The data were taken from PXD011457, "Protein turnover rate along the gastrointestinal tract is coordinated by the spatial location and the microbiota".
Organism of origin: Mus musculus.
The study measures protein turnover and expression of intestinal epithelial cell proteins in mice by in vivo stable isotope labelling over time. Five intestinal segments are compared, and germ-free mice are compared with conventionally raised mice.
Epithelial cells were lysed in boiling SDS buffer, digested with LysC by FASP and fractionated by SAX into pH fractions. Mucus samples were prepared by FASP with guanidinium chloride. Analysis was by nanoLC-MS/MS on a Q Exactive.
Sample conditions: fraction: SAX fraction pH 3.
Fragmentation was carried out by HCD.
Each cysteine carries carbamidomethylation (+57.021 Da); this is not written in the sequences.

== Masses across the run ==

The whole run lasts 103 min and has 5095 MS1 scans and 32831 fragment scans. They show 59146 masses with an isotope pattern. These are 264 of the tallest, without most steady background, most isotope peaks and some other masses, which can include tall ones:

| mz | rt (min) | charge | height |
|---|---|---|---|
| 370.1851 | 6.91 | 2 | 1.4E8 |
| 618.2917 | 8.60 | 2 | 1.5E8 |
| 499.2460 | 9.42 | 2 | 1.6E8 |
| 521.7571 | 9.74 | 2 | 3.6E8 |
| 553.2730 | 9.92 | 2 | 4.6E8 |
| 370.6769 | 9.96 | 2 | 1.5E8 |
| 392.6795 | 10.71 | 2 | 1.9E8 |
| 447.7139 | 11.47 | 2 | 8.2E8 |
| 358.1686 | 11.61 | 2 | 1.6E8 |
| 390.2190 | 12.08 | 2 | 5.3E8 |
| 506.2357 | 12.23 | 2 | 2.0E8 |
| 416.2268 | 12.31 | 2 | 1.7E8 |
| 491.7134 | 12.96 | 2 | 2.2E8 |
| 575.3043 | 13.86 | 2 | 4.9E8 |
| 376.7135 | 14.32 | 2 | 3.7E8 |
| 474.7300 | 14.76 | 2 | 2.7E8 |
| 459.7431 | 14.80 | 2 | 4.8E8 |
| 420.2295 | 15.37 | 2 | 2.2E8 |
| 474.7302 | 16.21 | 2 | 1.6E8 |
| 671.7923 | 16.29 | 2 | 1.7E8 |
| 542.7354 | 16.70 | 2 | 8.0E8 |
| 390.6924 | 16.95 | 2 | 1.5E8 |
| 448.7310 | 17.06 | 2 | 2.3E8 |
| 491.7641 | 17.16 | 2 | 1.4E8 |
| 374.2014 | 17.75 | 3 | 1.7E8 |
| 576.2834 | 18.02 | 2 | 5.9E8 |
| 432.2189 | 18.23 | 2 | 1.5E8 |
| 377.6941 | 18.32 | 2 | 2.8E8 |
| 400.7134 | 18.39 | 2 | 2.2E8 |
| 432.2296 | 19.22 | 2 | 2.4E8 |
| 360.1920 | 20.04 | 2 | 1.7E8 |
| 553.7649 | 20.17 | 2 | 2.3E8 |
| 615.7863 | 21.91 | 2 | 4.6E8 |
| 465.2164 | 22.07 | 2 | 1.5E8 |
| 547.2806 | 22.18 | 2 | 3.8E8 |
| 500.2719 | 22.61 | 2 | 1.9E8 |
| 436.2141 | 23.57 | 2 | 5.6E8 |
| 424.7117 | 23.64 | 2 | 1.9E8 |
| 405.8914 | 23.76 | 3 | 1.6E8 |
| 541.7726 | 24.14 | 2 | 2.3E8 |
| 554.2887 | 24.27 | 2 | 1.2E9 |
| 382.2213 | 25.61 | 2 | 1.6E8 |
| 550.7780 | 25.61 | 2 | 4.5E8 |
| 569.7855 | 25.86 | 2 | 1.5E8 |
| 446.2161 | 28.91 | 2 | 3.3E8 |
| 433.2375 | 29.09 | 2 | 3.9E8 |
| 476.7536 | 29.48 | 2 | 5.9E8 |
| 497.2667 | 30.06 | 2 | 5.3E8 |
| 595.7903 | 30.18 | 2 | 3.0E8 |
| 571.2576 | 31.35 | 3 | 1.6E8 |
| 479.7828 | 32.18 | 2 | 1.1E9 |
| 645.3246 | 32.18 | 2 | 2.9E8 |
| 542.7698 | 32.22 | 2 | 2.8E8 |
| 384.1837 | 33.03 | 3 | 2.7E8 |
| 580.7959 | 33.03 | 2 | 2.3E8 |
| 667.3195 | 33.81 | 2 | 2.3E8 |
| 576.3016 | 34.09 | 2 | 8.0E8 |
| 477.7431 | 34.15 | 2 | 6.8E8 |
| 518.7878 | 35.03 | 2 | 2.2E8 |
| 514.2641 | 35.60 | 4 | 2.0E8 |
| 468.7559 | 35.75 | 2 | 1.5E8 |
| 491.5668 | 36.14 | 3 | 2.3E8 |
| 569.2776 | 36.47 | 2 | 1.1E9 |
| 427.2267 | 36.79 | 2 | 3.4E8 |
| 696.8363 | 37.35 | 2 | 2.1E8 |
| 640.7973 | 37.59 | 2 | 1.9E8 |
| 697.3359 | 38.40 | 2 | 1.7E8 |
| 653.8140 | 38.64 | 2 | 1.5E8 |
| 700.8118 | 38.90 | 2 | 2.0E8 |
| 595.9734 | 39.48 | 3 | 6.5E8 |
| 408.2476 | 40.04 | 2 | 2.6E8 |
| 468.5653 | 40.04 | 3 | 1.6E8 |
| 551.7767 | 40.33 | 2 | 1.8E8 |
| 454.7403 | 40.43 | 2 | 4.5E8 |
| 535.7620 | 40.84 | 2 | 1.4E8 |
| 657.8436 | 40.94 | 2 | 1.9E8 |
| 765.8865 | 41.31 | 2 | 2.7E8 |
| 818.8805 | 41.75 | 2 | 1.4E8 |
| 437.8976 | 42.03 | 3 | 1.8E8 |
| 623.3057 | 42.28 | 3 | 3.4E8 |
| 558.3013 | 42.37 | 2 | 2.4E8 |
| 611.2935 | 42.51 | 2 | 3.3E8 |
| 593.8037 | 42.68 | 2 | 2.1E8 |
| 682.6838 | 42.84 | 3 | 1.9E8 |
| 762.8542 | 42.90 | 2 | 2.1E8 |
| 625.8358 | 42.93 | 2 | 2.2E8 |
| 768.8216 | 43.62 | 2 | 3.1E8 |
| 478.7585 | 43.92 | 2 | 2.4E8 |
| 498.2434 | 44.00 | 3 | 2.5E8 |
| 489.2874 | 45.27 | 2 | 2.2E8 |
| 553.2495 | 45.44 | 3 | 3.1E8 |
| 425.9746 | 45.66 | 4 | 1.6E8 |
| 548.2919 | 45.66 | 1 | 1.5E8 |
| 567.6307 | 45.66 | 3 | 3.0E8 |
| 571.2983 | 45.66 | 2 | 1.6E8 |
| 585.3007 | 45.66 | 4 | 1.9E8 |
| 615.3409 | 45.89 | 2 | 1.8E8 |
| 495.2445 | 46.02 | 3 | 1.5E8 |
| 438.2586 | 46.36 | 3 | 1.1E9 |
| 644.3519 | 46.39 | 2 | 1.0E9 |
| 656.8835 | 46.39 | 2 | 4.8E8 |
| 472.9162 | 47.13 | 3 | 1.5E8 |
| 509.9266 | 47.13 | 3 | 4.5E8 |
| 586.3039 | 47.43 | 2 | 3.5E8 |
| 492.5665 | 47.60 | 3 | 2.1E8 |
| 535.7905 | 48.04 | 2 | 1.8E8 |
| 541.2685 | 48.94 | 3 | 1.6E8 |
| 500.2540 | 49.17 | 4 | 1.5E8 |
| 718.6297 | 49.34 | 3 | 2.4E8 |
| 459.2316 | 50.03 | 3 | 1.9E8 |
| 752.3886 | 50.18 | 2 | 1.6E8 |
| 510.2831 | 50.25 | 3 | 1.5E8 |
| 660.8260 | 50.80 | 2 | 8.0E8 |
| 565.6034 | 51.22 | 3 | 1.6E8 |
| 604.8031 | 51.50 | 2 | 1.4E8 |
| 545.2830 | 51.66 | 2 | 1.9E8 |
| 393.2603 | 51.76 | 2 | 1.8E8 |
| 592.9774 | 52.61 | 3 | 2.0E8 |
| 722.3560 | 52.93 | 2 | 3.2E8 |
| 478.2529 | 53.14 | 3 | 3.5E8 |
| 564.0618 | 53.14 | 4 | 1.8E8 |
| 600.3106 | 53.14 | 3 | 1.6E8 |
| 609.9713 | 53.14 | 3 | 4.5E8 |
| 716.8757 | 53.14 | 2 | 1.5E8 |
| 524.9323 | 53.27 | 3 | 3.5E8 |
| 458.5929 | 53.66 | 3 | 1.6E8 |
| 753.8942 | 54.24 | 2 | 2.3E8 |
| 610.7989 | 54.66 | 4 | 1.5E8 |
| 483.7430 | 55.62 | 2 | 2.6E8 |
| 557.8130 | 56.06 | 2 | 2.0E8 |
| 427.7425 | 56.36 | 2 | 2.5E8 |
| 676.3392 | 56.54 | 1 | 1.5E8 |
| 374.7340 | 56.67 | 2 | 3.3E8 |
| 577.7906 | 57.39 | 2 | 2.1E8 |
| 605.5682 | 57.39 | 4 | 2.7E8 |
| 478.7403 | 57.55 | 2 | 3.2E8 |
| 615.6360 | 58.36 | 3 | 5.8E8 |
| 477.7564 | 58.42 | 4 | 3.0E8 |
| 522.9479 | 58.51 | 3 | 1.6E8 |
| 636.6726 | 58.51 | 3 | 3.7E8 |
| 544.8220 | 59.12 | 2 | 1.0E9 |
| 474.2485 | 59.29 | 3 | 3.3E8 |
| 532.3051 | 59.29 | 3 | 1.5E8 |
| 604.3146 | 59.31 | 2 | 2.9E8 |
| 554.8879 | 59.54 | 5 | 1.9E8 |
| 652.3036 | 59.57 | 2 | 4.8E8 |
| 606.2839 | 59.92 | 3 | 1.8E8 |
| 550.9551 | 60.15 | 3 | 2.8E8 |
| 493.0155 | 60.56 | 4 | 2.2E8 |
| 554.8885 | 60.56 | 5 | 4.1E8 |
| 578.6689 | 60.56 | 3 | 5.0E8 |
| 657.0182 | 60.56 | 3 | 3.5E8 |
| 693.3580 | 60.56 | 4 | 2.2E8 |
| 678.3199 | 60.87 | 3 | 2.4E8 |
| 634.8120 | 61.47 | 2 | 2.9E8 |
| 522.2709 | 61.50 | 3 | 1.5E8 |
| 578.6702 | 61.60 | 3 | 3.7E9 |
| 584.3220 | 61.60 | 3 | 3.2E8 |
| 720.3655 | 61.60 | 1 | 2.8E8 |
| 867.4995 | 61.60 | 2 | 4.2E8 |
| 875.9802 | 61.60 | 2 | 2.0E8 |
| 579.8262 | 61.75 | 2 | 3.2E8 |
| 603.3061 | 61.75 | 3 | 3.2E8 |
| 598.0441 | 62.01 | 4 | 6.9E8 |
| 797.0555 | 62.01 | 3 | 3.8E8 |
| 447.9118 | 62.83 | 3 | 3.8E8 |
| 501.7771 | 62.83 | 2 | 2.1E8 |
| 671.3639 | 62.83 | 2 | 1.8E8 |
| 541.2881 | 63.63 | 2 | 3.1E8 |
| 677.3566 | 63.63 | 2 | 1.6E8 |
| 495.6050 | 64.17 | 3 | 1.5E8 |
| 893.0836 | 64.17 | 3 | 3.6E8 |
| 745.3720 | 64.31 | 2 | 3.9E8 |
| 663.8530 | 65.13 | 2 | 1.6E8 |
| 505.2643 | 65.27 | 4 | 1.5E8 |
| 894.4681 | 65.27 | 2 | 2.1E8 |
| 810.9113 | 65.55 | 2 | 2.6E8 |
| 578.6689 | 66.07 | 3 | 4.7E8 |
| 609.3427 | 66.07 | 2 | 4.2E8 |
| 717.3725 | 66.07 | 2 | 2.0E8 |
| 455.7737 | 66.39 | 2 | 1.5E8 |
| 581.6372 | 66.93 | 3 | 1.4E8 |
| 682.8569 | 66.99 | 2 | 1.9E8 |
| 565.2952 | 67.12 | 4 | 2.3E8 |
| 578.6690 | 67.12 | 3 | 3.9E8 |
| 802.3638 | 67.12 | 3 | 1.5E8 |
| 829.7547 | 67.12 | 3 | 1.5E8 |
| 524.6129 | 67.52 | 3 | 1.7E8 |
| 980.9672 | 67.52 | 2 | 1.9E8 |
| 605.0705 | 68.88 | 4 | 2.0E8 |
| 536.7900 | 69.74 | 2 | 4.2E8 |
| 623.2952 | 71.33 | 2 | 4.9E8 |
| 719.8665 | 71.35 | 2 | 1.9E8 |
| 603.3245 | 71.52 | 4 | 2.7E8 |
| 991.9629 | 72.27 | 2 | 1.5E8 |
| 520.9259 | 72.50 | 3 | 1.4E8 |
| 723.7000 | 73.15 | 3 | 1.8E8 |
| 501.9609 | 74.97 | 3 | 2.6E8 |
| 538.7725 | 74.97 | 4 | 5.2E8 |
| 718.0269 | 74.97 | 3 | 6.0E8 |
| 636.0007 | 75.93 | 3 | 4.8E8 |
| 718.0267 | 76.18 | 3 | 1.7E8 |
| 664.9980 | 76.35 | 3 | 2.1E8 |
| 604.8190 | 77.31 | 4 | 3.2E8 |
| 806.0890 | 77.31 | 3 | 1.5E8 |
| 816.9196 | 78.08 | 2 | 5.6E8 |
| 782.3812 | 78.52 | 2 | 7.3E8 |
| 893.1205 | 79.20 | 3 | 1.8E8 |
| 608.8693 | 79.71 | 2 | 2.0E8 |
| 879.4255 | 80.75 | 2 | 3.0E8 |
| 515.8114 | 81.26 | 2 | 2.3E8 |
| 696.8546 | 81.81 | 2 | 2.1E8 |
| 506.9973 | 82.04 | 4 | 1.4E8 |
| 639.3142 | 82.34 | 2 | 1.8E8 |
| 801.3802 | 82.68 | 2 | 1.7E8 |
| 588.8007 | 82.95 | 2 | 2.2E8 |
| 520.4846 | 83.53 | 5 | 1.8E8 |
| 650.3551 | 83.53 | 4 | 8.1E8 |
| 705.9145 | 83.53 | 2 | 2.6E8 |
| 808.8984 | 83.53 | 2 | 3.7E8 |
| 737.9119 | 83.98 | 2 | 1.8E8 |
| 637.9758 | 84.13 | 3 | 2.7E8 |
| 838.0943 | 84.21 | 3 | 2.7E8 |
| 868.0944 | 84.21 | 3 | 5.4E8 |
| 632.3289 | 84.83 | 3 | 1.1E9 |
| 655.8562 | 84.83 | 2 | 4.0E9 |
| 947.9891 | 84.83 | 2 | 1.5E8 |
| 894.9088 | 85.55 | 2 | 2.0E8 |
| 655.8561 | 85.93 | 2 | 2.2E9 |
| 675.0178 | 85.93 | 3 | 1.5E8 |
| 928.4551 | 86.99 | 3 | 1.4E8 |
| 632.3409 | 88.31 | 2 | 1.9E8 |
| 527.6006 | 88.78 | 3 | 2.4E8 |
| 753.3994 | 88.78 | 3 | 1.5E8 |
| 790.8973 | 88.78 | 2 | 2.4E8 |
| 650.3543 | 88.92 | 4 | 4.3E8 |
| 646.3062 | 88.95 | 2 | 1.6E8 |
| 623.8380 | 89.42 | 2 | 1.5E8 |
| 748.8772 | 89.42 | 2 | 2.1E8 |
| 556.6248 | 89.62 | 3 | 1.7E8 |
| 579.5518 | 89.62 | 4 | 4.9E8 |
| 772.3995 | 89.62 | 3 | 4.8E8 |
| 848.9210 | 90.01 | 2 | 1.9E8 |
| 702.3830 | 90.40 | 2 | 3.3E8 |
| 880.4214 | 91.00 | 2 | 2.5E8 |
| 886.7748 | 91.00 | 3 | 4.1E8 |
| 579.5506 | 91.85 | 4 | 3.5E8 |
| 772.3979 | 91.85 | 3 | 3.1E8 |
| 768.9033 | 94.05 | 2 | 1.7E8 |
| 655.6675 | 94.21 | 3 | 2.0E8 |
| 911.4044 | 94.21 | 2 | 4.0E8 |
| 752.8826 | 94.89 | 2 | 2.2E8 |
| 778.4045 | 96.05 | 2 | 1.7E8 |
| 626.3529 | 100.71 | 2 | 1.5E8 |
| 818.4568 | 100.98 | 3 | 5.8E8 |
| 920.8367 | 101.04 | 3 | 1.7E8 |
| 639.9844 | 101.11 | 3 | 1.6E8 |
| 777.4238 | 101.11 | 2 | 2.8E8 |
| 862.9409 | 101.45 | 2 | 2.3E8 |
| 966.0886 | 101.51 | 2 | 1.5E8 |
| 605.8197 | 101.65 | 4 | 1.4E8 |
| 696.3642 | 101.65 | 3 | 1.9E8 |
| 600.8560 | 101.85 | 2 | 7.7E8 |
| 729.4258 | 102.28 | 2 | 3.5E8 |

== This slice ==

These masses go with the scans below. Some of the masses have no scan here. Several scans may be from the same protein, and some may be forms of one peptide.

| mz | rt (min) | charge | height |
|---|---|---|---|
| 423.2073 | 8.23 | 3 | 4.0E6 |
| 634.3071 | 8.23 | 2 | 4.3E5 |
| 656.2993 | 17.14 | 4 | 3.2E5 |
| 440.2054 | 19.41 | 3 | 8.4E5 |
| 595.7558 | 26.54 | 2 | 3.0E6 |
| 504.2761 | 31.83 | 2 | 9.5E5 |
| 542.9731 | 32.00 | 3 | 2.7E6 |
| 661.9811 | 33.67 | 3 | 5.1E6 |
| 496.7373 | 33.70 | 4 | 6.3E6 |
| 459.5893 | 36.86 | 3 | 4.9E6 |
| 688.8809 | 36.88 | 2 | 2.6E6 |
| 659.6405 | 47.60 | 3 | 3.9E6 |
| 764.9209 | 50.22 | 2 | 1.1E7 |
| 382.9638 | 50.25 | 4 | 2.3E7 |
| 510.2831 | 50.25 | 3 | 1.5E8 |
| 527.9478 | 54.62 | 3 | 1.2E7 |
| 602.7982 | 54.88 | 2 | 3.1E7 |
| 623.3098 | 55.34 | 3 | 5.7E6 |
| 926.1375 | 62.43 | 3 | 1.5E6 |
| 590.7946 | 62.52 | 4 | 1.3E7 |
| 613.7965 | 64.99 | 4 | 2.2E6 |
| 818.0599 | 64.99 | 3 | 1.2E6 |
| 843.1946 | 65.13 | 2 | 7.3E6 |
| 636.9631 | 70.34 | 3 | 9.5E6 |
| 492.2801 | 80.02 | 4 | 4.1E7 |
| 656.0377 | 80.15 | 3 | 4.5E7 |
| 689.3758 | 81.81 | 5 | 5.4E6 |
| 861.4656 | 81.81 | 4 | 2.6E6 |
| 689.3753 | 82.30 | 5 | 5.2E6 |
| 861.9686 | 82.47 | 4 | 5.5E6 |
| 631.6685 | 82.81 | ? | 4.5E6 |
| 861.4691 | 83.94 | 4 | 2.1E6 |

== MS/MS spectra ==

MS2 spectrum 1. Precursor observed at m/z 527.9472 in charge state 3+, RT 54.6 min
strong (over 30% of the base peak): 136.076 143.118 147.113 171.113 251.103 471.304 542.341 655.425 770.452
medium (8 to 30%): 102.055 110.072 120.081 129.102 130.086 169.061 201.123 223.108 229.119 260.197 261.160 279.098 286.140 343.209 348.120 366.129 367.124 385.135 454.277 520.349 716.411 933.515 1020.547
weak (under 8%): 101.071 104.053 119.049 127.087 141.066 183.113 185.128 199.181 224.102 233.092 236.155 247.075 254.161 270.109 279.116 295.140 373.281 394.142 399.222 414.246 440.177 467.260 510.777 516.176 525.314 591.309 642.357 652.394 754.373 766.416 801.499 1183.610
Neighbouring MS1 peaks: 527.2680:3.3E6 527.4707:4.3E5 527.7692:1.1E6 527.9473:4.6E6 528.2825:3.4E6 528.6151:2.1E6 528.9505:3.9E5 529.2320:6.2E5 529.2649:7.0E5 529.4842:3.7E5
What it could be:
  LGLDYSYDLAPRAK | 99%
Annotation:
129.10	y1-H2O
130.09	y1-NH3
136.08	imm Y
143.12	a2
147.11	y1
171.11	b2
185.13	internal LA
201.12	y2-NH3
223.11	internal YS-CO
229.12	internal LD
233.09	internal YS-H2O
236.16	y4(2+)
251.10	internal YS
254.16	internal PR
279.10	internal DY
286.14	internal GLD
348.12	internal DYS-H2O
366.13	internal DYS
399.22	b4
454.28	y4-NH3
467.26	y8(2+)
471.30	y4
510.78	y9(2+)
525.31	y5-NH3
542.34	y5
655.43	y6
770.45	y7
933.52	y8
1020.55	y9
1183.61	y10

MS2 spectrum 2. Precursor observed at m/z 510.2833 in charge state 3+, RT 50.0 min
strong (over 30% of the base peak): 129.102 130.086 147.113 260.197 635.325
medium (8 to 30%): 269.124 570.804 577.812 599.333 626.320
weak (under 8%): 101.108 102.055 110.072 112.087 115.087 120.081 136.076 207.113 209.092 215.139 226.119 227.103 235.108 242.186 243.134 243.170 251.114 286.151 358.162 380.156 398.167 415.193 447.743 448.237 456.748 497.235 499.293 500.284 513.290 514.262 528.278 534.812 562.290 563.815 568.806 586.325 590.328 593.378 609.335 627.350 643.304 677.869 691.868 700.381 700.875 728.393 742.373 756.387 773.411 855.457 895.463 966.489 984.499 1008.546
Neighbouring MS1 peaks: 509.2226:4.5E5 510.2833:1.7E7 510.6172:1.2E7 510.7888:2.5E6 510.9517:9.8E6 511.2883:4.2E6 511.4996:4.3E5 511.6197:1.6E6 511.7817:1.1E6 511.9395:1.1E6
What it could be:
  ERELVERLEDLK | 99%
Annotation:
101.11	imm K
102.06	a1
112.09	imm R-NH3
129.10	y1-H2O
130.09	y1-NH3
147.11	y1
215.14	internal EL-CO
242.19	y2-H2O
243.13	internal EL
243.17	y2-NH3
260.20	y2
269.12	b2-NH3
286.15	b2
358.16	internal LED
398.17	b3-NH3
415.19	b3
447.74	b7-H2O(2+)
448.24	b7-NH3(2+)
456.75	b7(2+)
500.28	a4
513.29	b8(2+)
514.26	internal RLED
528.28	b4
568.81	b9-H2O(2+)
577.81	b9(2+)
609.34	b5-H2O
626.32	b10-H2O(2+)
627.35	b5
635.33	b10(2+)
691.87	b11(2+)
728.39	a6
756.39	b6
895.46	b7-NH3
1008.55	b8-NH3

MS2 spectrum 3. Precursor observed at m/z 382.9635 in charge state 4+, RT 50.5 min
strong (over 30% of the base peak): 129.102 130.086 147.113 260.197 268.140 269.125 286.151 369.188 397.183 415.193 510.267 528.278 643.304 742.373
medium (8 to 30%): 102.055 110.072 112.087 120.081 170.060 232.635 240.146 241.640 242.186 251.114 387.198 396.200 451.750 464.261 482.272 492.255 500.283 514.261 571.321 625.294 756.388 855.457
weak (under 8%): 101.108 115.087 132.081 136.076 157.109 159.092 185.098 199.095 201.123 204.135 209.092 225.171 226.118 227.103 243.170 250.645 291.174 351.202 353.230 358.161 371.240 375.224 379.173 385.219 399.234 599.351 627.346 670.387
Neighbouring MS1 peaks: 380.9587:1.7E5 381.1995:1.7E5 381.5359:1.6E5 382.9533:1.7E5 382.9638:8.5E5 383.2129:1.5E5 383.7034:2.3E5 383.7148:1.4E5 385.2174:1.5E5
The same neutral mass as scan 2, at another charge. Shared peaks include scan 2's b2, b3, b4, b5, b6, y1 and y2.
What it could be:
  ERELVERLEDLK | 99%
Annotation:
101.11	imm K
102.06	a1
112.09	imm R-NH3
129.10	y1-H2O
130.09	y1-NH3
147.11	y1
199.10	b3-H2O(2+)
242.19	y2-H2O
243.17	y2-NH3
260.20	y2
268.14	b2-H2O
269.13	b2-NH3
286.15	b2
358.16	internal LED
375.22	y3
385.22	internal VER
387.20	a3
397.18	b3-H2O
399.23	internal REL
415.19	b3
451.75	y7(2+)
500.28	a4
510.27	b4-H2O
514.26	internal RLED
528.28	b4
599.35	a5
627.35	b5
756.39	b6

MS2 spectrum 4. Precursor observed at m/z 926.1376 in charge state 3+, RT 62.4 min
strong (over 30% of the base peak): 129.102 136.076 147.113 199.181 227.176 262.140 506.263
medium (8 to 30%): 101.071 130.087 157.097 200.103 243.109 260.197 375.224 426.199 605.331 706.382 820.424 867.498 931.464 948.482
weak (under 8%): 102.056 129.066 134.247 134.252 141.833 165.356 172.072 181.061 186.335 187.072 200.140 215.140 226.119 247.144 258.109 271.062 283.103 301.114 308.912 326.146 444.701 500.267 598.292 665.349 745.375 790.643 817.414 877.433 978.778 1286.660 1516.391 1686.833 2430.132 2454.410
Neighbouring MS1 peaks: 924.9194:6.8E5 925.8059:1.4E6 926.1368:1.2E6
What it could be:
  ILENAQRFNQAQEGNIQNTVMLDK at M+2 | 85%
Annotation:
101.07	imm Q
102.06	imm E
129.10	y1-H2O
130.09	y1-NH3
147.11	y1
172.07	internal GN
187.07	internal EG
199.18	a2
200.10	internal AQ
227.18	b2
243.11	internal NQ
258.11	internal QE
262.14	y2
283.10	internal EGN-H2O
301.11	internal EGN
375.22	y3
506.26	y4
605.33	y5
706.38	y6
745.38	y13(2+)
820.42	y7
931.46	y8-NH3
948.48	y8

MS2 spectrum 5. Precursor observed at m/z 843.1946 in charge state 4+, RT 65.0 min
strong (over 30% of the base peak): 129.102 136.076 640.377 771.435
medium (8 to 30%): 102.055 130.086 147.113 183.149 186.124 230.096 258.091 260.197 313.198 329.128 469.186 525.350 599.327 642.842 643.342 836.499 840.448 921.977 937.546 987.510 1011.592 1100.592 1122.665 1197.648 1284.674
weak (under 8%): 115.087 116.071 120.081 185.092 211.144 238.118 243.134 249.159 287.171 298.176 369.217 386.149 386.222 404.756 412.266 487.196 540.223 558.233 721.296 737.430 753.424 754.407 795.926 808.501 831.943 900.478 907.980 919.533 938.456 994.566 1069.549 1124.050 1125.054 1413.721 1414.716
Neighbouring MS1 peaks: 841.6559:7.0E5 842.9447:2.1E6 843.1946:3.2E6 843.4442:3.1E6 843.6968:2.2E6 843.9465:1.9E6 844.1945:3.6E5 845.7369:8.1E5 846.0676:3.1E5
What it could be:
  VGRVIDPVTGKPCAGTAYLESPLSEPREELK at M+1 | 99%
Annotation:
102.06	imm E
129.10	a2
130.09	y1-NH3
136.08	imm Y
147.11	y1
183.15	internal PL-CO
185.09	internal SP
186.12	internal GK
211.14	internal PL
230.10	internal PC-CO
243.13	internal LE
258.09	internal PC
260.20	y2
287.17	internal TGK
298.18	internal PVT
313.20	b3
329.13	internal PCA
369.22	b7(2+)
386.15	internal PCAG
386.22	y6(2+)
412.27	b4
487.20	internal PCAGT
525.35	b5
558.23	internal PCAGTA
599.33	y10(2+)
640.38	b6
642.84	y11(2+)
643.34	y11(2+) M+1
737.43	b7
753.42	y6-H2O
754.41	b15(2+)
771.44	y6
795.93	b16-H2O(2+)
808.50	a8
836.50	b8
840.45	b17(2+)
900.48	y7
919.53	b9-H2O
921.98	b18(2+)
937.55	b9
987.51	y8
994.57	b10
1100.59	y9
1122.67	b11
1124.05	y20(2+)
1197.65	y10
1284.67	y11
1413.72	y12
1414.72	y12 M+1

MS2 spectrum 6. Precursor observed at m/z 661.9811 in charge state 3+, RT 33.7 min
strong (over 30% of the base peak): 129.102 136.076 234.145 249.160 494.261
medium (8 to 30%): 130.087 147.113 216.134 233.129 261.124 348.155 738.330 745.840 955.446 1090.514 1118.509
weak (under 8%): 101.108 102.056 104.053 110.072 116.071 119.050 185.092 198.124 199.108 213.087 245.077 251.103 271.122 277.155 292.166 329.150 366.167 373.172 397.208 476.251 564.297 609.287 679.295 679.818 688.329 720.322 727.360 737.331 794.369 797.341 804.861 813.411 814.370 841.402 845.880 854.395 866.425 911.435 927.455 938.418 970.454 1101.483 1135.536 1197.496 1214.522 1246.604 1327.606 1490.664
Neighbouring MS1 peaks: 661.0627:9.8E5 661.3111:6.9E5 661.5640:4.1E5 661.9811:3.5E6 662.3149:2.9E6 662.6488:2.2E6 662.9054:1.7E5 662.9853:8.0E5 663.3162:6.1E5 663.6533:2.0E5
What it could be:
  YIMRYNNYKEDPYSK | 99%
Annotation:
101.11	imm K
102.06	imm E
104.05	imm M
129.10	y1-H2O
130.09	y1-NH3
136.08	imm Y
147.11	y1
185.09	internal DP-CO
199.11	y3(2+)
213.09	internal DP
216.13	y2-H2O
233.13	internal PY-CO
234.15	y2
245.08	internal ED
249.16	a2
251.10	internal YS
261.12	internal PY
277.16	b2
292.17	internal YK
348.16	internal PYS
373.17	internal KED
397.21	y3
476.25	y4-H2O
494.26	y4
564.30	b4
609.29	y5
679.82	b10-NH3(2+)
688.33	b10(2+)
720.32	y6-H2O
727.36	b5
737.33	b11-NH3(2+)
738.33	y6
745.84	b11(2+)
794.37	b12(2+)
813.41	a6
841.40	b6
845.88	y13-NH3(2+)
854.40	y13(2+)
866.43	y7
927.46	a7
938.42	b7-NH3
955.45	b7
1090.51	a8
1101.48	b8-NH3
1118.51	b8
1246.60	b9
1490.66	b11

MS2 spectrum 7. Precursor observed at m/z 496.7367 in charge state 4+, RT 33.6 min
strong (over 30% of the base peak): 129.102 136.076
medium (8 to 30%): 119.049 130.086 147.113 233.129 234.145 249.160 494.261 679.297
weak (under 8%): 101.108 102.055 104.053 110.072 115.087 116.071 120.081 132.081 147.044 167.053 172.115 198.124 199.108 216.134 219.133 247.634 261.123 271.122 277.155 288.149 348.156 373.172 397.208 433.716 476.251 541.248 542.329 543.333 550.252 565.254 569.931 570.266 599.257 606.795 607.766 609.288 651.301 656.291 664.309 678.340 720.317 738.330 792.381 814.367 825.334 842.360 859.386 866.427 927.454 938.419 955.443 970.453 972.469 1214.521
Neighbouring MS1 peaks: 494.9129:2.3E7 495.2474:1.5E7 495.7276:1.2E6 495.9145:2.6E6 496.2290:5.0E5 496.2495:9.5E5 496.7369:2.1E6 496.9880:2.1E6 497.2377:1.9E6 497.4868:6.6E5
The same neutral mass as scan 6, at another charge and at about the same time. The peaks in common include scan 6's y1, y2, y3, y3(2+), y4, y5, y6 and y7.
What it could be:
  YIMRYNNYKEDPYSK | 99%
Annotation:
101.11	imm K
102.06	imm E
104.05	imm M
129.10	y1-H2O
130.09	y1-NH3
136.08	imm Y
147.11	y1
199.11	y3(2+)
216.13	y2-H2O
233.13	internal PY-CO
234.15	y2
247.63	y4(2+)
249.16	a2
261.12	internal PY
277.16	b2
288.15	internal MR
348.16	internal PYS
373.17	internal KED
397.21	y3
433.72	y7(2+)
476.25	y4-H2O
494.26	y4
565.25	internal MRYN
569.93	y13(3+)
570.27	y13(3+) M+1
609.29	y5
720.32	y6-H2O
738.33	y6
866.43	y7
927.45	a7
938.42	b7-NH3
955.44	b7

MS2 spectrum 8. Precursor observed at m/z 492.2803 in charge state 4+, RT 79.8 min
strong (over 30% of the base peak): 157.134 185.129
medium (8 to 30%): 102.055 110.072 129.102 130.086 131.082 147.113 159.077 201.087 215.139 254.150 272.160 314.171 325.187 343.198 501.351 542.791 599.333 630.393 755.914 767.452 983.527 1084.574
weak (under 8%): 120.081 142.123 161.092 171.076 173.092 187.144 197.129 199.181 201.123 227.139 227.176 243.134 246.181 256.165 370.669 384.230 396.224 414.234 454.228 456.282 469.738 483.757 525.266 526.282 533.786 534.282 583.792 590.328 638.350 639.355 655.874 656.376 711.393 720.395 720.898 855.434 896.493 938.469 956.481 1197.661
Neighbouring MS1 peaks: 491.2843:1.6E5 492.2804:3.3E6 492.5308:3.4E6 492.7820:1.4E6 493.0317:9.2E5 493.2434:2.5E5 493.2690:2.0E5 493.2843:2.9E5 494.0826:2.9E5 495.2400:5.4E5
What it could be:
  ALSAIAELLTSEHERVVK | 99%
Annotation:
102.06	imm E
110.07	imm H
129.10	y1-H2O
130.09	y1-NH3
131.08	internal SA-CO
147.11	y1
157.13	a2
159.08	internal SA
173.09	internal AE-CO
185.13	b2
187.14	internal LT-CO
197.13	internal LT-H2O
199.18	internal LL-CO
201.09	internal AE
201.12	internal LS
215.14	internal LT
227.18	internal LL
243.13	internal EL
246.18	y2
254.15	b3-H2O
256.17	internal AIA
272.16	b3
314.17	internal IAE
325.19	b4-H2O
343.20	b4
384.23	y6(2+)
456.28	b5
483.76	y8-NH3(2+)
501.35	y4
533.79	y9-H2O(2+)
534.28	y9-NH3(2+)
542.79	y9(2+)
590.33	y10-H2O(2+)
599.33	y10(2+)
630.39	y5
638.35	b7-H2O
655.87	y11(2+)
656.38	y11(2+) M+1
711.39	y12-H2O(2+)
720.40	y12(2+)
720.90	y12(2+) M+1
755.91	y13(2+)
767.45	y6
896.49	y7
983.53	y8
1084.57	y9
1197.66	y10

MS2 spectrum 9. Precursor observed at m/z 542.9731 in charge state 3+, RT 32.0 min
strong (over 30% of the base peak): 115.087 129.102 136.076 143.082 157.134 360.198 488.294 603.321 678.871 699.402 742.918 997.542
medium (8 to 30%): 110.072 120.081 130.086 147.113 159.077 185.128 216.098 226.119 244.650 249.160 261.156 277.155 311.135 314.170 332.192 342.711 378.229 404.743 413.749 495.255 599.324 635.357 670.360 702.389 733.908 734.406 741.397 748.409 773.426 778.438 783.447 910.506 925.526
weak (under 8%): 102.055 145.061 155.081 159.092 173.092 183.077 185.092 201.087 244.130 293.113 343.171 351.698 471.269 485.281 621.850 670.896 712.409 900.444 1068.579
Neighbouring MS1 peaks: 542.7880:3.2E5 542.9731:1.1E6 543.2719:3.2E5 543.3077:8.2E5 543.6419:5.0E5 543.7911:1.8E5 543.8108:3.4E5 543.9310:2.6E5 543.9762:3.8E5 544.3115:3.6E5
What it could be:
  AASGALRNLAVDARNK | 99%
Annotation:
115.09	a2
129.10	y1-H2O
130.09	y1-NH3
143.08	b2
145.06	internal SG
147.11	y1
157.13	internal AL-CO
159.08	internal AS
185.13	internal AL
216.10	internal ASG
244.13	y2-NH3
244.65	y4(2+)
261.16	y2
343.17	internal DAR
351.70	y6(2+)
471.27	y4-NH3
488.29	y4
603.32	y5
670.90	y12(2+)
699.40	y13(2+)
702.39	y6
733.91	y14-H2O(2+)
734.41	y14-NH3(2+)
741.40	b8
742.92	y14(2+)
773.43	y7
778.44	y15(2+)
925.53	b10

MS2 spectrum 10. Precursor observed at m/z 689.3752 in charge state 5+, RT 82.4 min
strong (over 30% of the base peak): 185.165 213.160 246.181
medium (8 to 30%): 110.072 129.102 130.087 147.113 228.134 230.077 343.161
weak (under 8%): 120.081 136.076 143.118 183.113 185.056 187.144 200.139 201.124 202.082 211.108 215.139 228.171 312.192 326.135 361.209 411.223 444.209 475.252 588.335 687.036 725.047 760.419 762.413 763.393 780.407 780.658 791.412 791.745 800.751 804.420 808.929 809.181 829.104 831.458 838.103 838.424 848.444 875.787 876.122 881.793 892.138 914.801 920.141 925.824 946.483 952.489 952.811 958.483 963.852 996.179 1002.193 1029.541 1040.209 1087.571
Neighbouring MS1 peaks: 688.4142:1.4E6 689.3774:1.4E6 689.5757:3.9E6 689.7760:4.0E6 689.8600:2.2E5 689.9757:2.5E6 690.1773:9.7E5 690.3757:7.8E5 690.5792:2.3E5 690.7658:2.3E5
What it could be:
  LVINDLTYHVRPPKRDLLSHEDAATLNDVK | 90%
Annotation:
110.07	imm H
129.10	y1-H2O
130.09	y1-NH3
136.08	imm Y
147.11	y1
183.11	internal LS-H2O
185.17	a2
187.14	internal LT-CO
200.14	internal IN-CO
201.12	internal LS
202.08	internal ND-CO
213.16	b2
215.14	internal LT
228.13	internal IN
228.17	y2-H2O
230.08	internal ND
246.18	y2
343.16	internal IND
361.21	y3
444.21	internal NDLT
475.25	y4
588.34	y5
760.42	y7
763.39	y14(2+)
831.46	y8
892.14	y23(3+)
925.82	y24(3+)
946.48	y9

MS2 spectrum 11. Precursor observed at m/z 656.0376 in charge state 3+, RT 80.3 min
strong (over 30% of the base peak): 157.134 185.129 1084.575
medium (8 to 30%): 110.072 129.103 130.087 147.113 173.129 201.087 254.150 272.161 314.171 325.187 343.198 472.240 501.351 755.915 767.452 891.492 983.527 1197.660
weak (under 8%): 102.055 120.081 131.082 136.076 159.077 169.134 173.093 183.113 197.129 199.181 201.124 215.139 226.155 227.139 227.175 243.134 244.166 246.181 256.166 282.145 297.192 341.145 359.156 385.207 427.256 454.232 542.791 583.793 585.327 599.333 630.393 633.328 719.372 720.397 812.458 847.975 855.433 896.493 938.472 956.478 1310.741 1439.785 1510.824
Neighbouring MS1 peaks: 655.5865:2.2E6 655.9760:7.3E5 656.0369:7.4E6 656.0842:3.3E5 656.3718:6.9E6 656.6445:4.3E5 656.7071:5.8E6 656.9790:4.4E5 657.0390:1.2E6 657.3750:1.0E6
Same neutral mass as scan 8, in a different charge state. Shared peaks include that scan's y7, y8, y9, y9(2+), y10, y10(2+), y12(2+) and y13(2+).
What it could be:
  ALSAIAELLTSEHERVVK | 99%
Annotation:
102.06	imm E
110.07	imm H
129.10	y1-H2O
130.09	y1-NH3
131.08	internal SA-CO
147.11	y1
157.13	a2
159.08	internal SA
173.09	internal AE-CO
173.13	y3(2+)
183.11	internal LS-H2O
185.13	b2
197.13	internal LT-H2O
199.18	internal LL-CO
201.09	internal AE
201.12	internal LS
215.14	internal LT
227.18	internal LL
243.13	internal EL
244.17	a3
246.18	y2
254.15	b3-H2O
256.17	internal AIA
272.16	b3
314.17	internal IAE
325.19	b4-H2O
343.20	b4
385.21	internal AIAE
427.26	internal IAEL
501.35	y4
542.79	y9(2+)
599.33	y10(2+)
630.39	y5
720.40	y12(2+)
755.92	y13(2+)
767.45	y6
812.46	y14(2+)
847.98	y15(2+)
891.49	y16(2+)
896.49	y7
983.53	y8
1084.58	y9
1197.66	y10
1310.74	y11
1439.79	y12
1510.82	y13

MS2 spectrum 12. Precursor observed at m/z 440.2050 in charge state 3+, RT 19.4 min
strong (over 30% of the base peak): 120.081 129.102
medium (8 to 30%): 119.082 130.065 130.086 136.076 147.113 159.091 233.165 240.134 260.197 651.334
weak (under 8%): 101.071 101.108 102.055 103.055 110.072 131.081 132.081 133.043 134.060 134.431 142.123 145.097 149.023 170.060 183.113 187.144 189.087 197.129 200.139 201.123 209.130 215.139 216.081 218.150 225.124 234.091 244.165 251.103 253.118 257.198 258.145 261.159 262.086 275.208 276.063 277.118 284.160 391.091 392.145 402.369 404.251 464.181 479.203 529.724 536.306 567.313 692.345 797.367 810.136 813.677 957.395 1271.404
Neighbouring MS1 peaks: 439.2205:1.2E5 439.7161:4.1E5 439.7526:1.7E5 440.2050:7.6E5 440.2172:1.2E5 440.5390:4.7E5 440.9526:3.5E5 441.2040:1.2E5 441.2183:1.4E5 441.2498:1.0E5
What it could be:
  FLTCDDYEKK | 99%
Annotation:
101.11	imm K
102.06	imm E
120.08	imm F
129.10	y1-H2O
130.09	y1-NH3
133.04	imm C(cam)
136.08	imm Y
147.11	y1
187.14	internal LT-CO
197.13	internal LT-H2O
215.14	internal LT
233.17	a2
234.09	internal TC-CO
240.13	internal EK-H2O
257.20	y2-H2O
258.15	internal EK
261.16	b2
262.09	internal TC
275.21	y2
276.06	internal CD
284.16	y4(2+)
391.09	internal CDD
404.25	y3
479.20	y7(2+)
529.72	y8(2+)
567.31	y4
797.37	y6
957.40	y7

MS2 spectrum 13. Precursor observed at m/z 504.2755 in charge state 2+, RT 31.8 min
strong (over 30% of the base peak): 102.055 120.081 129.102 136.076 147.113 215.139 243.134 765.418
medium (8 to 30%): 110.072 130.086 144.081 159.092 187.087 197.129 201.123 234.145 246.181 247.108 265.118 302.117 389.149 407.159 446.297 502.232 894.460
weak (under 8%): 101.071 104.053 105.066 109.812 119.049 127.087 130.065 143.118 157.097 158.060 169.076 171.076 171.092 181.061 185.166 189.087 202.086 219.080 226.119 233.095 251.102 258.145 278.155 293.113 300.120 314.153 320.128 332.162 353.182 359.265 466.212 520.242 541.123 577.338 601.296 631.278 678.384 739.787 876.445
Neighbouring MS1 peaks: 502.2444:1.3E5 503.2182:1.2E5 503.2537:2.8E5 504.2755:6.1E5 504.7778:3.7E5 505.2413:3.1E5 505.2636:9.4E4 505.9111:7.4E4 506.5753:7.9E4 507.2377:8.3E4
What it could be:
  LESTMSLVK | 99%
Annotation:
102.06	imm E
104.05	imm M
129.10	y1-H2O
130.09	y1-NH3
147.11	y1
215.14	a2
243.13	b2
246.18	y2
302.12	internal STM-H2O
314.15	internal MSL-H2O
320.13	internal STM
332.16	internal MSL
359.27	y3
407.16	internal STMS
446.30	y4
577.34	y5
631.28	b6-H2O
678.38	y6
765.42	y7
876.45	y8-H2O
894.46	y8

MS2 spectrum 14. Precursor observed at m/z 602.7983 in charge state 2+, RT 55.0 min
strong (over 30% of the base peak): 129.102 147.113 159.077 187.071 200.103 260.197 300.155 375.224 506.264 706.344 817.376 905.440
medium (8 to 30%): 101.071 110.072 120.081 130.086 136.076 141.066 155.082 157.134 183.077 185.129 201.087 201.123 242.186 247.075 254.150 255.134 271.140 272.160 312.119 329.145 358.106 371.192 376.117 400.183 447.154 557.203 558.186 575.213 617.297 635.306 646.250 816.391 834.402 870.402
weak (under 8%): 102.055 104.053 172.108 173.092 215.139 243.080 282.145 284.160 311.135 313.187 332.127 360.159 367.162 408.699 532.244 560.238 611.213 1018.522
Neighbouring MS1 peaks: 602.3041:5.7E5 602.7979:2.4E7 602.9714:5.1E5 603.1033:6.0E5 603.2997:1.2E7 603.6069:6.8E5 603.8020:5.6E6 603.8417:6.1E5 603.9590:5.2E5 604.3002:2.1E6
What it could be:
  DAIAQAEMDLK | 99%
Annotation:
101.07	imm Q
102.06	imm E
104.05	imm M
129.10	y1-H2O
130.09	y1-NH3
147.11	y1
157.13	internal AI-CO
159.08	a2
172.11	internal AQ-CO
173.09	internal AE-CO
183.08	internal AE-H2O
185.13	internal AI
187.07	b2
200.10	internal AQ
201.09	internal AE
242.19	y2-H2O
247.08	internal MD
260.20	y2
271.14	internal AQA
272.16	a3
282.15	b3-H2O
300.16	b3
311.14	internal QAE-H2O
313.19	internal IAQ
329.15	internal QAE
332.13	internal AEM
358.11	internal EMD-H2O
360.16	internal MDL
371.19	b4
375.22	y3
376.12	internal EMD
400.18	internal AQAE
408.70	y7-H2O(2+)
447.15	internal AEMD
506.26	y4
617.30	y5-H2O
635.31	y5
706.34	y6
816.39	y7-H2O
817.38	y7-NH3
834.40	y7
905.44	y8
1018.52	y9

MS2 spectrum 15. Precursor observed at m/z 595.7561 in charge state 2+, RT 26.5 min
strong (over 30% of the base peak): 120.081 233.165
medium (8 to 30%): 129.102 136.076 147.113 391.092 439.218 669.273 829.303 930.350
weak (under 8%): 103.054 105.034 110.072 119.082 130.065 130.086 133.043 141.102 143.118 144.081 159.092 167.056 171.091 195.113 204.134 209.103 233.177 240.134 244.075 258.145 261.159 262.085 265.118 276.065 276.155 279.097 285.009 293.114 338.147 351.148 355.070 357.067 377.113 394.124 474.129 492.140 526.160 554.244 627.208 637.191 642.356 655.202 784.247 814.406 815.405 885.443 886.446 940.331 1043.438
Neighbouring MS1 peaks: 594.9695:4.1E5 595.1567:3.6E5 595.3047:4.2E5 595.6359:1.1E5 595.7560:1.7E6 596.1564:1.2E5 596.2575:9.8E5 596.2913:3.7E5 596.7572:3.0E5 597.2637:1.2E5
Compared with scan 12, this peptide measures about 128.10 Da lighter. Recurring here: scan 12's b2 and y1. Moved by the same mass: that scan's y3 to 276.16 (y2 here), y4 to 439.22 (y3 here), y6 to 669.27 (y5 here), y7 to 829.30 (y6 here).
What it could be:
  FLTCDDYEK | 99%
Annotation:
120.08	imm F
129.10	y1-H2O
130.09	y1-NH3
133.04	imm C(cam)
136.08	imm Y
147.11	y1
233.17	a2
244.08	internal TC-H2O
258.15	y2-H2O
261.16	b2
262.09	internal TC
265.12	internal YE-CO
276.07	internal CD
276.16	y2
279.10	internal DY
293.11	internal YE
377.11	internal TCD
391.09	internal CDD
394.12	internal DDY
439.22	y3
492.14	internal TCDD
554.24	y4
669.27	y5
829.30	y6
930.35	y7
1043.44	y8

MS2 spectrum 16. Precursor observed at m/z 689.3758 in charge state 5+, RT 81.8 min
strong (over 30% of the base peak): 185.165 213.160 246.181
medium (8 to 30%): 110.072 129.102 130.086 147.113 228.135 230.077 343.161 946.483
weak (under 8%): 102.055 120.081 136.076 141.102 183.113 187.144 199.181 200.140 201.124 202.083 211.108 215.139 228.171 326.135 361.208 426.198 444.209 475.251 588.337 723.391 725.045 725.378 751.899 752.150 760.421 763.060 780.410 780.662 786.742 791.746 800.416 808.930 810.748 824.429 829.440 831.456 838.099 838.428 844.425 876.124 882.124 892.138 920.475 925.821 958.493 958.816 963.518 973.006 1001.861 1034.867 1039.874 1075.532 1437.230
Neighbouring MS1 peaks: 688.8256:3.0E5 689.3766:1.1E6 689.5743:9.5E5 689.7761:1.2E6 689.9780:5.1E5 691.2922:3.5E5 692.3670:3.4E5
Same precursor as scan 10. Shared peaks include scan 10's y3, y4, y5, y7, y8, y9, y23(3+) and y24(3+).
What it could be:
  LVINDLTYHVRPPKRDLLSHEDAATLNDVK | 99%
Annotation:
102.06	imm E
110.07	imm H
129.10	y1-H2O
130.09	y1-NH3
136.08	imm Y
147.11	y1
183.11	internal LS-H2O
185.17	a2
187.14	internal LT-CO
200.14	internal IN-CO
201.12	internal LS
202.08	internal ND-CO
213.16	b2
215.14	internal LT
228.14	internal IN
228.17	y2-H2O
230.08	internal ND
246.18	y2
343.16	internal IND
361.21	y3
444.21	internal NDLT
475.25	y4
588.34	y5
760.42	y7
831.46	y8
892.14	y23(3+)
925.82	y24(3+)
946.48	y9
963.52	y25(3+)
1001.86	y26(3+)
1039.87	y27(3+)
1075.53	y10

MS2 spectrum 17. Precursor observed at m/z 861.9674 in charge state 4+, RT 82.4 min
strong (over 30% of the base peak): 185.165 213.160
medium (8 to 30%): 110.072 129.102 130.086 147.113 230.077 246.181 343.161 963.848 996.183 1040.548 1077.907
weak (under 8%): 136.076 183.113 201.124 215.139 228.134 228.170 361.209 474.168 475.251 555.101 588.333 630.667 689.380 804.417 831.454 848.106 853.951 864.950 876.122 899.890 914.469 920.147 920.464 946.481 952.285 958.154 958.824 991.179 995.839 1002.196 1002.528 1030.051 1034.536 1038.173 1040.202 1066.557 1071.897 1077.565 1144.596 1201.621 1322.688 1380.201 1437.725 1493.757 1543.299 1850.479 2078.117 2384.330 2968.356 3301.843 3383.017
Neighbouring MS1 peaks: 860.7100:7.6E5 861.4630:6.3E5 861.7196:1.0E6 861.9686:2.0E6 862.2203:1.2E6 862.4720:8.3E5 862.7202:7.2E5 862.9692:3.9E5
What it could be:
  LVINDLTYHVRPPKRDLLSHEDAATLNDVK at M+2 | 85%
Annotation:
110.07	imm H
129.10	y1-H2O
130.09	y1-NH3
136.08	imm Y
147.11	y1
183.11	internal LS-H2O
185.17	a2
201.12	internal LS
213.16	b2
215.14	internal LT
228.13	internal IN
228.17	y2-H2O
230.08	internal ND
246.18	y2
343.16	internal IND
361.21	y3
475.25	y4
588.33	y5
689.38	y6
831.45	y8
946.48	y9
1002.53	y18-H2O(2+)
1066.56	b28(3+)
1077.57	y28(3+)
1077.91	y28(3+) M+1
1493.76	y26-NH3(2+)

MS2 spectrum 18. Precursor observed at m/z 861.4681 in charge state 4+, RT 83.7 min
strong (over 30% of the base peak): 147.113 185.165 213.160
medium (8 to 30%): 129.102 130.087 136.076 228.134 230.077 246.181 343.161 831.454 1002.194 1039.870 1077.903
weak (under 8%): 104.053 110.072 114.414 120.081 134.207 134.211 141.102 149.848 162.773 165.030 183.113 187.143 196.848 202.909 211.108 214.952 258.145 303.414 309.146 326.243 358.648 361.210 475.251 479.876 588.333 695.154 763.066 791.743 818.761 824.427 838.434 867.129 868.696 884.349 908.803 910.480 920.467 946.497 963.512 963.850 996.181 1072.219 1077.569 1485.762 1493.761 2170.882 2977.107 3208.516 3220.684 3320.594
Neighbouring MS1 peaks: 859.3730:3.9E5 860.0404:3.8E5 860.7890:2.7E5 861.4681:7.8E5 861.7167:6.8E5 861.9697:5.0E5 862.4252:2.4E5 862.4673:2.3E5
Same neutral mass as scan 16, in a different charge state, but 2 min later. The peaks in common include that scan's y2, y3, y4, y5, y8, y9, y25(3+) and y27(3+).
What it could be:
  LVINDLTYHVRPPKRDLLSHEDAATLNDVK | 90%
Annotation:
110.07	imm H
129.10	y1-H2O
130.09	y1-NH3
136.08	imm Y
147.11	y1
185.17	a2
213.16	b2
228.13	internal IN
230.08	internal ND
246.18	y2
326.24	b3
343.16	internal IND
361.21	y3
475.25	y4
588.33	y5
831.45	y8
946.50	y9
963.51	y25(3+)
963.85	y25(3+) M+1
1039.87	y27(3+)
1077.57	y28(3+)
1493.76	y26-NH3(2+)

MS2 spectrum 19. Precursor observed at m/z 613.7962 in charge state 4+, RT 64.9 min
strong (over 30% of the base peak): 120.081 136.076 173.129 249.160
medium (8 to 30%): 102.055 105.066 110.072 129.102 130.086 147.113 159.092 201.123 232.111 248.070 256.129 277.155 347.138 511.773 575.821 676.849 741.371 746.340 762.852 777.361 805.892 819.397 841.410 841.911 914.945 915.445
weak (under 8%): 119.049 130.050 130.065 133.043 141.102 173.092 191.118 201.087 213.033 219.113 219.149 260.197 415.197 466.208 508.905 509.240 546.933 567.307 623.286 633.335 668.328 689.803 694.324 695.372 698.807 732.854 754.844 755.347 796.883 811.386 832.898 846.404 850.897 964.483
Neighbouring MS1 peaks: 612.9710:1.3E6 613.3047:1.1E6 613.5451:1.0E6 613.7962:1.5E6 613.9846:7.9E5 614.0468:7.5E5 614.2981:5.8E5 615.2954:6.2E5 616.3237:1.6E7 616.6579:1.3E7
What it could be:
  YISCVFAEESDLSRQYAREK at M+1 | 99%
Annotation:
102.06	imm E
120.08	imm F
129.10	y1-H2O
130.09	y1-NH3
133.04	imm C(cam)
136.08	imm Y
147.11	y1
173.09	internal AE-CO
173.13	internal IS-CO
191.12	internal FA-CO
201.09	internal AE
201.12	internal IS
219.11	internal FA
248.07	internal SC
249.16	a2
277.16	b2
347.14	internal SCV
567.31	y9-NH3(2+)
575.82	y9(2+)
623.29	b5
633.34	y10(2+)
676.85	y11(2+)
732.85	y12-NH3(2+)
741.37	y12(2+)
796.88	y13-H2O(2+)
805.89	y13(2+)
832.90	y14-NH3(2+)
841.41	y14(2+)
841.91	y14(2+) M+1
914.95	y15(2+)
915.45	y15(2+) M+1
964.48	y16(2+)

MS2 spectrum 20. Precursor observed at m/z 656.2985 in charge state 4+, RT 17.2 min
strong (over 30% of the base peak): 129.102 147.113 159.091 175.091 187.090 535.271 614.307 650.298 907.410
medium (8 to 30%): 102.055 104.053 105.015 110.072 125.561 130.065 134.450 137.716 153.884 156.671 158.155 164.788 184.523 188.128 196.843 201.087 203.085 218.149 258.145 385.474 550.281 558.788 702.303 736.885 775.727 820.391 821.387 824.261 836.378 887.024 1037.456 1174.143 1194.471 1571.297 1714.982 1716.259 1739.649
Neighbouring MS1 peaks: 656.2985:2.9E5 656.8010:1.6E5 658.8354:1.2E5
What it could be:
  TGKQESSRPGAQPSSGDDWDTSEAK at M+1 | 90%
Annotation:
102.06	imm E
129.10	y1-H2O
147.11	y1
159.09	imm W
218.15	y2
535.27	y5
550.28	b11(2+)
614.31	b12(2+)
650.30	y6
836.38	y7

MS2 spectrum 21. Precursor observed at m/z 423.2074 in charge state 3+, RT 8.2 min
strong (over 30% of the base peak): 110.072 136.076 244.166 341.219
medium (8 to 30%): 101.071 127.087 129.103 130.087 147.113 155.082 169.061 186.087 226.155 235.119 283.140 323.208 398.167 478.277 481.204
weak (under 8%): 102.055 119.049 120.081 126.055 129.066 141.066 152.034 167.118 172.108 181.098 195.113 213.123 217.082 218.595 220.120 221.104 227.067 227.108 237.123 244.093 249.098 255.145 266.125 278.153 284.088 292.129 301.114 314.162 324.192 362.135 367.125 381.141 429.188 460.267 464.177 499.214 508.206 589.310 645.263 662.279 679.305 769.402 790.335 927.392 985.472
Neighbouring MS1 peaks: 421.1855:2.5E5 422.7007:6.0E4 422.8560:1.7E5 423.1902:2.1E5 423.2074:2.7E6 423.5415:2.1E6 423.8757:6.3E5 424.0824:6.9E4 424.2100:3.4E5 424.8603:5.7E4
What it could be:
  HWSSSSASPPPK | 85%
Annotation:
110.07	imm H
129.10	y1-H2O
130.09	y1-NH3
147.11	y1
226.16	y2-H2O
244.17	y2
323.21	y3-H2O
324.19	y3-NH3
341.22	y3
927.39	b9

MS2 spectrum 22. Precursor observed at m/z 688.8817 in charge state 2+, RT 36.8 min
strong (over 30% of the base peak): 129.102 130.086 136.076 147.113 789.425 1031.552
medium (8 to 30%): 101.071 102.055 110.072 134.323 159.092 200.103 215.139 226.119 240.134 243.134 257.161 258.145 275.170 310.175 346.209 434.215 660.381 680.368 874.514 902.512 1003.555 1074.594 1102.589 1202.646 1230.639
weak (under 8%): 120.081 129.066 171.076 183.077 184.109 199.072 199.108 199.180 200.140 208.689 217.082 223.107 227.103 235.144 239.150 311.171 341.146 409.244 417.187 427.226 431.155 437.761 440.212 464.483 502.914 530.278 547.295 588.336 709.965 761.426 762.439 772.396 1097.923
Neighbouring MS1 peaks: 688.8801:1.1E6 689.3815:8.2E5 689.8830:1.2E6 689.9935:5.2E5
What it could be:
  YNRLLELEAQK | 99%
Annotation:
101.07	imm Q
102.06	imm E
129.10	y1-H2O
130.09	y1-NH3
136.08	imm Y
147.11	y1
200.10	internal AQ
215.14	internal LE-CO
243.13	internal LE
257.16	y2-H2O
258.15	y2-NH3
275.17	y2
346.21	y3
417.19	b3-NH3
434.22	b3
530.28	b4-NH3
547.30	b4
588.34	y5
660.38	b5
680.37	precursor-NH3(2+)
761.43	a6
772.40	b6-NH3
789.43	b6
874.51	a7
902.51	b7
1003.56	a8
1031.55	b8
1074.59	a9
1102.59	b9
1202.65	a10
1230.64	b10

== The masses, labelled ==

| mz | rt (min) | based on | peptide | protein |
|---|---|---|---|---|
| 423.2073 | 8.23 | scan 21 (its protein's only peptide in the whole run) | HWSSSSASPPPK | Srrm3 (rests on one peptide) |
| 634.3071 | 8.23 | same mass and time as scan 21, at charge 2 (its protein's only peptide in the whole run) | HWSSSSASPPPK | Srrm3 (rests on one peptide) |
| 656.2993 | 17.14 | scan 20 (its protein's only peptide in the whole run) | TGKQESSRPGAQPSSGDDWDTSEAK at M+1 | Gtf3c1 (rests on one peptide) |
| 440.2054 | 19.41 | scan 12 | FLTCDDYEKK | Itpr2 |
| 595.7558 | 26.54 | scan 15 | FLTCDDYEK | Itpr2 |
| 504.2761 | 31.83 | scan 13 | LESTMSLVK | Itpr2 |
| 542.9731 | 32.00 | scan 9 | AASGALRNLAVDARNK | Ctnnd1 |
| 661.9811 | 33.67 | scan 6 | YIMRYNNYKEDPYSK | Plbd1 |
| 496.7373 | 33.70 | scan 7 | YIMRYNNYKEDPYSK | Plbd1 |
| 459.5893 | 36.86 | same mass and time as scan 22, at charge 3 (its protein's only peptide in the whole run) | YNRLLELEAQK | B3gnt3 (rests on one peptide) |
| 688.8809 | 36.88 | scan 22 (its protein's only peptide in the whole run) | YNRLLELEAQK | B3gnt3 (rests on one peptide) |
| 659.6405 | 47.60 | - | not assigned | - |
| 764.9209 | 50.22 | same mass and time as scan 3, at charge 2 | ERELVERLEDLK | Mcu |
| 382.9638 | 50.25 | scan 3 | ERELVERLEDLK | Mcu |
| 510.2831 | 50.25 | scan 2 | ERELVERLEDLK | Mcu |
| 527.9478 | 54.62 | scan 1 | LGLDYSYDLAPRAK | Plbd1 |
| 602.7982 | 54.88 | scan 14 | DAIAQAEMDLK | Mcu |
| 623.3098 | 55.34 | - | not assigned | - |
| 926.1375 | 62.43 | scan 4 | ILENAQRFNQAQEGNIQNTVMLDK at M+2 | Stat1 |
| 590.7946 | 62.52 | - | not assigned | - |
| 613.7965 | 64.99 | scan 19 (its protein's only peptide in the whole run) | YISCVFAEESDLSRQYAREK at M+1 | Gtf3c1 (rests on one peptide) |
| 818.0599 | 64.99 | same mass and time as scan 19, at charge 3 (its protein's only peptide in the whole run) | YISCVFAEESDLSRQYAREK at M+1 | Gtf3c1 (rests on one peptide) |
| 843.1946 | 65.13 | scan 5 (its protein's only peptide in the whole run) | VGRVIDPVTGKPCAGTAYLESPLSEPREELK at M+1 | Mrps17 (rests on one peptide) |
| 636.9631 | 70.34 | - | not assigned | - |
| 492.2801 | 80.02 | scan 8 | ALSAIAELLTSEHERVVK | Ctnnd1 |
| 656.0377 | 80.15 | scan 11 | ALSAIAELLTSEHERVVK | Ctnnd1 |
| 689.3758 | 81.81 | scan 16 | LVINDLTYHVRPPKRDLLSHEDAATLNDVK | Mcu |
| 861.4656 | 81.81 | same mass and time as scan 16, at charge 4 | LVINDLTYHVRPPKRDLLSHEDAATLNDVK | Mcu |
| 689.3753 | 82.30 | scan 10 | LVINDLTYHVRPPKRDLLSHEDAATLNDVK | Mcu |
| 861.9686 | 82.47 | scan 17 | LVINDLTYHVRPPKRDLLSHEDAATLNDVK at M+2 | Mcu |
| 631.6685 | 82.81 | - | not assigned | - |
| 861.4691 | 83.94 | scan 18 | LVINDLTYHVRPPKRDLLSHEDAATLNDVK | Mcu |

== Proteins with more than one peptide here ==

- Scans 1, 6 and 7: 2 peptides of Phospholipase B-like 1 (Plbd1, Q8VCI0). These scans cover residues 423-436 and 453-467 of its 550 residues.
- Scans 2, 3, 10, 14, 16, 17 and 18: 3 peptides of Calcium uniporter protein, mitochondrial (Mcu, Q3UMR5). These scans cover residues 150-179, 199-210 and 321-331 of its 350 residues.
- Scans 8, 9 and 11: 2 peptides of Catenin delta-1 (Ctnnd1, P30999). These scans cover residues 711-744 of its 938 residues.
- Scans 12, 13 and 15: 3 peptides of Inositol 1,4,5-trisphosphate-gated calcium channel ITPR2 (Itpr2, Q9Z329). These scans cover residues 250-259 and 2653-2661 of its 2701 residues.
- Scans 19 and 20: 2 peptides of General transcription factor 3C polypeptide 1 (Gtf3c1, Q8K284). These scans cover residues 431-450 and 831-855 of its 2101 residues.